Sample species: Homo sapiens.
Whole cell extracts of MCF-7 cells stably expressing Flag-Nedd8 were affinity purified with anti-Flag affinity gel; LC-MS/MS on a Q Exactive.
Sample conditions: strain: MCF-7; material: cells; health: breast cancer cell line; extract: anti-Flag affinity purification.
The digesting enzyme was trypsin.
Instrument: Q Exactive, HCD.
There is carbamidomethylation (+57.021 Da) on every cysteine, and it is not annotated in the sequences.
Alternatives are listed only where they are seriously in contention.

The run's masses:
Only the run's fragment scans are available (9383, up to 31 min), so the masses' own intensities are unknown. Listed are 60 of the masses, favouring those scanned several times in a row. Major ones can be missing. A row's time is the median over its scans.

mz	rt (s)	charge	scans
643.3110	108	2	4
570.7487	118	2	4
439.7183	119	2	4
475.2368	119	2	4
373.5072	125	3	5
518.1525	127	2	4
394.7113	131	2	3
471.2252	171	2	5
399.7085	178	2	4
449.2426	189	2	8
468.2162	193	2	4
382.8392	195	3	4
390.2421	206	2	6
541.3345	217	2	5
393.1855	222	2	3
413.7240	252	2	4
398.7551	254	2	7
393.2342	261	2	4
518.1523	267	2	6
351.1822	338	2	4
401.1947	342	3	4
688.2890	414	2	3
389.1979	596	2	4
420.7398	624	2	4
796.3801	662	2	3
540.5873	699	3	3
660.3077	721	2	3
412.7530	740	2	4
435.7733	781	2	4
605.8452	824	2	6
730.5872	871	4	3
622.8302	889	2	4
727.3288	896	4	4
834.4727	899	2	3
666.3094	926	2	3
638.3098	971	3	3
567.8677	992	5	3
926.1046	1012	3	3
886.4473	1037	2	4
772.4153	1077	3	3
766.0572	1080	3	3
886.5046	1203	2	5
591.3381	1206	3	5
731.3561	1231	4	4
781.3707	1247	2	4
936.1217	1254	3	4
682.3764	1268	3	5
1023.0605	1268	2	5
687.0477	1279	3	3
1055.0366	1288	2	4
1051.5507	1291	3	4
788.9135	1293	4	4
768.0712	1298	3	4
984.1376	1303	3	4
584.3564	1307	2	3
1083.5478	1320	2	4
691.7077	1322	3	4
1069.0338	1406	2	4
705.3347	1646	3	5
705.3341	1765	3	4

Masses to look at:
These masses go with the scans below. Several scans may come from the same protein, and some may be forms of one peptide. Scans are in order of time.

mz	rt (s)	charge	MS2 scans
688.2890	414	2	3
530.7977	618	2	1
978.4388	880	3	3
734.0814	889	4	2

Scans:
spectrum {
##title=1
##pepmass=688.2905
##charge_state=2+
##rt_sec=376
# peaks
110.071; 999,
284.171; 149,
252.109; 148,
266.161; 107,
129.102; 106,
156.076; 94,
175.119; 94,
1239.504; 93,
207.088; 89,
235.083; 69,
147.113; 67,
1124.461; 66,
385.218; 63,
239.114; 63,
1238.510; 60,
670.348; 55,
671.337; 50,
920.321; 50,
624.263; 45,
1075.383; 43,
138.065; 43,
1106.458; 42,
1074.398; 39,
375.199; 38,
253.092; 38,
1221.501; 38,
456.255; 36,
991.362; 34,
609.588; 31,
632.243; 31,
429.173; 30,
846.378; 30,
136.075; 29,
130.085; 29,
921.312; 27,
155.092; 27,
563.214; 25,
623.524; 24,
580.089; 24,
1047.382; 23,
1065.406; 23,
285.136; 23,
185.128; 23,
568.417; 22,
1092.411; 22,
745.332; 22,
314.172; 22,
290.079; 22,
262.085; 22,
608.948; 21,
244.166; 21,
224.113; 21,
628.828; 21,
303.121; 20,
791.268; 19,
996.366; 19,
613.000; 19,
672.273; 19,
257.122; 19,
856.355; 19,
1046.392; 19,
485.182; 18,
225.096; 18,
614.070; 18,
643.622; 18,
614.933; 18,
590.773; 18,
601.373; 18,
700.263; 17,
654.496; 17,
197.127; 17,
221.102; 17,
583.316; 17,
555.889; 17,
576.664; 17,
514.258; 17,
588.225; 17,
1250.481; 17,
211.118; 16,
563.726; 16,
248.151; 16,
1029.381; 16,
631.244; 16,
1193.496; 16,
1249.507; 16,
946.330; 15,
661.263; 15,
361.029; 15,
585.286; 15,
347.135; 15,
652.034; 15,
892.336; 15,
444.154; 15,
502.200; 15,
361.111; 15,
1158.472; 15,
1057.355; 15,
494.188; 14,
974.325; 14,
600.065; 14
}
Ions assigned: 110.071 [Imm-H] | 129.102 [y1-H2O+] | 130.085 [y1-NH3+] | 136.075 [Imm-Y] | 147.113 [y1+] | 211.118 [int TH-CO] | 221.102 [int TH-H2O] | 224.113 [a2+] | 235.083 [b2-NH3+] | 239.114 [int TH] | 252.109 [b2+] | 262.085 [int TC] | 266.161 [y2-H2O+] | 284.171 [y2+] | 290.079 [int CE] | 385.218 [y3+] | 456.255 [y4+] | 494.188 [int NS[+27.9949]YT] | 631.244 [b5+] | 745.332 [y6+] | 791.268 [b6+] | 846.378 [y7+] | 920.321 [b7+] | 974.325 [b8-NH3+] | 991.362 [b8+] | 1074.398 [b9-H2O+] | 1075.383 [b9-NH3+] | 1092.411 [b9+] | 1106.458 [y9-H2O+] | 1124.461 [y9+] | 1238.510 [y10+]
Sequence: HNS[+27.9949]YTCEATHK
Confidence in the match: 0.55
Close rivals: HNSYT[+27.9949]CEATHK (prob. 0.35)

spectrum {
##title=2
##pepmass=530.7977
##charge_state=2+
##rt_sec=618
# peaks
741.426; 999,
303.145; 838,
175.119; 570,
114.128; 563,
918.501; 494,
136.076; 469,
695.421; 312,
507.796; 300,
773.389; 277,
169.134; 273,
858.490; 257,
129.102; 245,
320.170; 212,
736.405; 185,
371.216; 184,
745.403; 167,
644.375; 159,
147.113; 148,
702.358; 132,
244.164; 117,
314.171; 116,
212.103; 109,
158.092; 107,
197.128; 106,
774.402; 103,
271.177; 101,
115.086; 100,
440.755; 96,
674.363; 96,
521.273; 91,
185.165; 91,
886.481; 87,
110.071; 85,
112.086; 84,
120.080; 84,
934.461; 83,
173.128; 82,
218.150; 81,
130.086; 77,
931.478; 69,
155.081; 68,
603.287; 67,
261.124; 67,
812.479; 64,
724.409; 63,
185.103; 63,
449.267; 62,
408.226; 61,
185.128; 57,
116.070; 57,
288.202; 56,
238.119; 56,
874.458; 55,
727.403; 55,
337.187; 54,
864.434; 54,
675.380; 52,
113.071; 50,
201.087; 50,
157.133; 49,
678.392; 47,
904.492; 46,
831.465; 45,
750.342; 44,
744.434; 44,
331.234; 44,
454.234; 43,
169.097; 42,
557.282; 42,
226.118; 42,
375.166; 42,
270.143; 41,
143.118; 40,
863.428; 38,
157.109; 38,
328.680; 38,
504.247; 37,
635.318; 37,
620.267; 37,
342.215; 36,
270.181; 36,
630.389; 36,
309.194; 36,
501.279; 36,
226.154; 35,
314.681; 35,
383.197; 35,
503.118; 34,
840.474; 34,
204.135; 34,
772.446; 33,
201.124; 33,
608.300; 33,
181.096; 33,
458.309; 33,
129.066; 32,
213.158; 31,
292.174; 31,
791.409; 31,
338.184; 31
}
Ions assigned: 112.086 [Imm-R-NH3] | 136.076 [Imm-Y] | 155.081 [int PG] | 157.109 [y1-H2O+] | 157.133 [int AL-CO] | 158.092 [y1-NH3+] | 175.119 [y1+] | 185.128 [int AL] | 271.177 [y2-NH3+] | 288.202 [y2+] | 292.174 [a2+] | 303.145 [b2-NH3+] | 314.171 [y6-NH3++] | 320.170 [b2+] | 342.215 [y3-NH3+] | 371.216 [y7++] | 440.755 [y8-NH3++] | 449.267 [y8++] | 458.309 [y4+] | 603.287 [b5+] | 644.375 [y6+] | 674.363 [a6+] | 702.358 [b6+] | 724.409 [y7-NH3+] | 741.426 [y7+] | 745.403 [a7+] | 773.389 [b7+] | 886.481 [b8+]
Sequence: YRPGT[+27.9949]VALR
Confidence in the match: 0.90
From: Histone H3.1 (H3C1, P68431) (or a close relative)

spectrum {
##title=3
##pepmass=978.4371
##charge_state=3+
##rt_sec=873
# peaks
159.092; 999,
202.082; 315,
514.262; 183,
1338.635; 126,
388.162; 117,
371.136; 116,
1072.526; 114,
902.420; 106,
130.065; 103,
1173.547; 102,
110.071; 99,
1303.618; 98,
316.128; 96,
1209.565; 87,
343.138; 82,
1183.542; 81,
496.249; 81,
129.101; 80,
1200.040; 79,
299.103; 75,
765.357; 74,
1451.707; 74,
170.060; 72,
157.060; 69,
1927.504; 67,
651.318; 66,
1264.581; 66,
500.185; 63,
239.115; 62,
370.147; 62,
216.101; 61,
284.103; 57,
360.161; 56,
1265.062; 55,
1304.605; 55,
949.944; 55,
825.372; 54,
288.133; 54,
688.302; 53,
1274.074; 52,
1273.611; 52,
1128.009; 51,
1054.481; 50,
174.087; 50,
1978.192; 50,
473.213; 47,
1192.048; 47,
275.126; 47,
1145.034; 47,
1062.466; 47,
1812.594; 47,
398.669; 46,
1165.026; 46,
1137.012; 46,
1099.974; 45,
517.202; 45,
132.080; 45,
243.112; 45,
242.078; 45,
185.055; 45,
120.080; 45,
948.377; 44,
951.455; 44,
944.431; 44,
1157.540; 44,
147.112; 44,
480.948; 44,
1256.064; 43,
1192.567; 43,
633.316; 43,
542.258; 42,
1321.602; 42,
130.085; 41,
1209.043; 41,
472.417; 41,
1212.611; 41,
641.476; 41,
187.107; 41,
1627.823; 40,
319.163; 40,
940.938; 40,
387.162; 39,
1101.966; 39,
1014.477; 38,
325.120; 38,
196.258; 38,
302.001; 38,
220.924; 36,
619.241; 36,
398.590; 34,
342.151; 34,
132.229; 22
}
Ions assigned: 110.071 [Imm-H] | 120.080 [Imm-F] | 129.101 [y1-H2O+] | 130.085 [y1-NH3+] | 147.112 [y1+] | 159.092 [Imm-W] | 174.087 [a2+] | 185.055 [b2-NH3+] | 187.107 [int SV] | 202.082 [b2+] | 239.115 [int HT] | 275.126 [int HH] | 288.133 [int WE-CO] | 316.128 [int WE] | 360.161 [a3+] | 370.147 [b3-H2O+] | 371.136 [b3-NH3+] | 387.162 [int WEA] | 388.162 [b3+] | 496.249 [y4-H2O+] | 500.185 [b4-NH3+] | 514.262 [y4+] | 517.202 [b4+] | 633.316 [y5-H2O+] | 651.318 [y5+] | 765.357 [y6+] | 902.420 [y7+] | 940.938 [y16-H2O++] | 949.944 [y16++] | 1014.477 [y17-H2O++] | 1072.526 [y9+] | 1145.034 [y19++] | 1165.026 [y20-NH3++] | 1173.547 [y20++] | 1183.542 [y10-H2O+] | 1200.040 [y21-H2O++] | 1209.043 [y21++] | 1264.581 [y22-H2O++] | 1265.062 [y22-NH3++] | 1321.602 [y11-NH3+] | 1338.635 [y11+] | 1451.707 [y12+]
Sequence: SNWEAGNT[+27.9949]FTCSVLHEGLHNHHTEK
Confidence in the match: 0.70
Close rivals: SNWEAGNTFTCS[+27.9949]VLHEGLHNHHTEK (prob. 0.10); SNWEAGNTFT[+27.9949]CSVLHEGLHNHHTEK (prob. 0.05)

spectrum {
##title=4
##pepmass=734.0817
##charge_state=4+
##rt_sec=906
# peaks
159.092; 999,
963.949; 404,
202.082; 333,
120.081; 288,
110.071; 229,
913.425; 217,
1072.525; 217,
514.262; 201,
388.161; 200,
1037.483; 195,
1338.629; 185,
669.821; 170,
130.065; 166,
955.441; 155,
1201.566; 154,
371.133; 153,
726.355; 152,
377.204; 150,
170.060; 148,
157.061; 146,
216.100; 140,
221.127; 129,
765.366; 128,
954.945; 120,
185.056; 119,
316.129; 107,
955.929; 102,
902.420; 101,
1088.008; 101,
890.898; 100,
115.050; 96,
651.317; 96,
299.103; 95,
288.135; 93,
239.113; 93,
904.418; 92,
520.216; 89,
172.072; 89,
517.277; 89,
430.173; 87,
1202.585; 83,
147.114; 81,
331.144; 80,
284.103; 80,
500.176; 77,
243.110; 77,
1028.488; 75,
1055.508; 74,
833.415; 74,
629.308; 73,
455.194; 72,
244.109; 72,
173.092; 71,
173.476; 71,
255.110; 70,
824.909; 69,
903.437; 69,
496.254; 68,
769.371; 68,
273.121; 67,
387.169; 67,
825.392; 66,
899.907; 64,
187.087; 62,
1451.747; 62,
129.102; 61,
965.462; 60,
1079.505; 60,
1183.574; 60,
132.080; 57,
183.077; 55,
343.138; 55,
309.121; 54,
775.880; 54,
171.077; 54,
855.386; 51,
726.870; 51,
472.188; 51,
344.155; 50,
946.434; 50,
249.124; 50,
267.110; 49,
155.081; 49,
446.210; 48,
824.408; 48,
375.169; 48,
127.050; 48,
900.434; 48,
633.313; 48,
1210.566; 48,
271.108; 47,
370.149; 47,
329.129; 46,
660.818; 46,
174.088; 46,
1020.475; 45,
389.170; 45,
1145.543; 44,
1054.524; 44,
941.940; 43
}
Ions assigned: 110.071 [Imm-H] | 120.081 [Imm-F] | 129.102 [y1-H2O+] | 147.114 [y1+] | 159.092 [Imm-W] | 172.072 [int GN] | 174.088 [a2+] | 185.056 [b2-NH3+] | 202.082 [b2+] | 216.100 [int NT] | 239.113 [int HT] | 243.110 [int AGN] | 249.124 [y4-NH3++] | 255.110 [int GNT-H2O] | 267.110 [int HE] | 273.121 [int GNT] | 288.135 [int WE-CO] | 316.129 [int WE] | 344.155 [int AGNT] | 370.149 [b3-H2O+] | 371.133 [b3-NH3+] | 377.204 [y3+] | 387.169 [int WEA] | 388.161 [b3+] | 389.170 [int HNH] | 430.173 [int NWE] | 496.254 [y4-H2O+] | 500.176 [b4-NH3+] | 514.262 [y4+] | 633.313 [y5-H2O+] | 651.317 [y5+] | 660.818 [y11-H2O++] | 669.821 [y11++] | 726.355 [y12++] | 765.366 [y6+] | 824.408 [y14-H2O++] | 824.909 [y14-NH3++] | 833.415 [y14++] | 902.420 [y7+] | 904.418 [y15-H2O++] | 913.425 [y15++] | 954.945 [y16-H2O++] | 955.441 [y16-NH3++] | 963.949 [y16++] | 1028.488 [y17-H2O++] | 1037.483 [y17++] | 1054.524 [y9-H2O+] | 1055.508 [y9-NH3+] | 1072.525 [y9+] | 1079.505 [y18-NH3++] | 1088.008 [y18++] | 1183.574 [y10-H2O+] | 1201.566 [y10+] | 1338.629 [y11+]
Sequence: SNWEAGNTFTCS[+27.9949]VLHEGLHNHHTEK
Confidence in the match: 0.85

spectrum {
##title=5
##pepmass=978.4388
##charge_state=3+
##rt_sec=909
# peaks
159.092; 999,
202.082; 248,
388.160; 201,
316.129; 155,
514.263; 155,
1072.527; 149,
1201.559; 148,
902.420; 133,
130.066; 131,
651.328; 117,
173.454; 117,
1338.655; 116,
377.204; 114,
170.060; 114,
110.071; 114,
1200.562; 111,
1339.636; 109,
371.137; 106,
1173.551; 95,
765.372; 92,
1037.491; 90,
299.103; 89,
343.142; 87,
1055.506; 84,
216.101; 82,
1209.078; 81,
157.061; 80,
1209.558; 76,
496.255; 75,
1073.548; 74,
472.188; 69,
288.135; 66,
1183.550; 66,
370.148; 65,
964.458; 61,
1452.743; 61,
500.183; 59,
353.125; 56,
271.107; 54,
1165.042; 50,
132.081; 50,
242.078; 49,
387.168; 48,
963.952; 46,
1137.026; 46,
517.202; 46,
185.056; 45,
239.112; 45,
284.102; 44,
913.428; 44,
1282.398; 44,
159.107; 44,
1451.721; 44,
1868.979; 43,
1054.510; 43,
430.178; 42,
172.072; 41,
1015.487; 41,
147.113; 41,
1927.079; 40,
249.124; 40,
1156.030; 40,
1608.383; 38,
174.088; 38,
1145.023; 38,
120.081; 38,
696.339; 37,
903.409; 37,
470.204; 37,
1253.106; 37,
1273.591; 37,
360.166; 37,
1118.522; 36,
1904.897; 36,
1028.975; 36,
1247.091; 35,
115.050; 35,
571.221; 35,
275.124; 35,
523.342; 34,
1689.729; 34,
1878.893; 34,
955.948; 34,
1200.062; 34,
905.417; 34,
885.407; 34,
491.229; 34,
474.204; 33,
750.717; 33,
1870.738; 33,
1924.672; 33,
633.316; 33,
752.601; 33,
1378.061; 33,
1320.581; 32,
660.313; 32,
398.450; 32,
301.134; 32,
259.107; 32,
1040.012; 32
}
The same neutral mass as scan 4, in a different charge state and at about the same time. Shared peaks include scan 4's y6+, y7+, y9+, y10+, y11+, y15++, y16++ and y17++.
Ions assigned: 110.071 [Imm-H] | 120.081 [Imm-F] | 130.066 [y2-NH3++] | 147.113 [y1+] | 159.092 [Imm-W] | 172.072 [int GN] | 174.088 [a2+] | 185.056 [b2-NH3+] | 202.082 [b2+] | 249.124 [y4-NH3++] | 275.124 [int HH] | 288.135 [int WE-CO] | 316.129 [int WE] | 360.166 [a3+] | 370.148 [b3-H2O+] | 371.137 [b3-NH3+] | 377.204 [y3+] | 387.168 [int WEA] | 388.160 [b3+] | 496.255 [y4-H2O+] | 500.183 [b4-NH3+] | 514.263 [y4+] | 517.202 [b4+] | 571.221 [b5-NH3+] | 633.316 [y5-H2O+] | 651.328 [y5+] | 765.372 [y6+] | 885.407 [y7-NH3+] | 902.420 [y7+] | 913.428 [y15++] | 963.952 [y16++] | 964.458 [y16++ isotope] | 1015.487 [y8+] | 1028.975 [y17-NH3++] | 1037.491 [y17++] | 1054.510 [y9-H2O+] | 1055.506 [y9-NH3+] | 1072.527 [y9+] | 1145.023 [y19++] | 1165.042 [y20-NH3++] | 1173.551 [y20++] | 1183.550 [y10-H2O+] | 1200.062 [y21-H2O++] | 1200.562 [y21-NH3++] | 1201.559 [y10+] | 1209.078 [y21++] | 1273.591 [y22++] | 1320.581 [b23-H2O++] | 1338.655 [y11+] | 1451.721 [y12+]
Sequence: SNWEAGNTFTCS[+27.9949]VLHEGLHNHHTEK
Confidence in the match: 0.80
Close rivals: SNWEAGNTFT[+27.9949]CSVLHEGLHNHHTEK (prob. 0.05)

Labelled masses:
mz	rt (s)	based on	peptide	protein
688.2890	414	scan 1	HNS[+27.9949]YTCEATHK (site uncertain)	-
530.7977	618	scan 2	YRPGT[+27.9949]VALR	H3C1 (or a close relative)
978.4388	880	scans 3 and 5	SNWEAGNTFTCS[+27.9949]VLHEGLHNHHTEK (site uncertain)	-
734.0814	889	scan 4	SNWEAGNTFTCS[+27.9949]VLHEGLHNHHTEK	-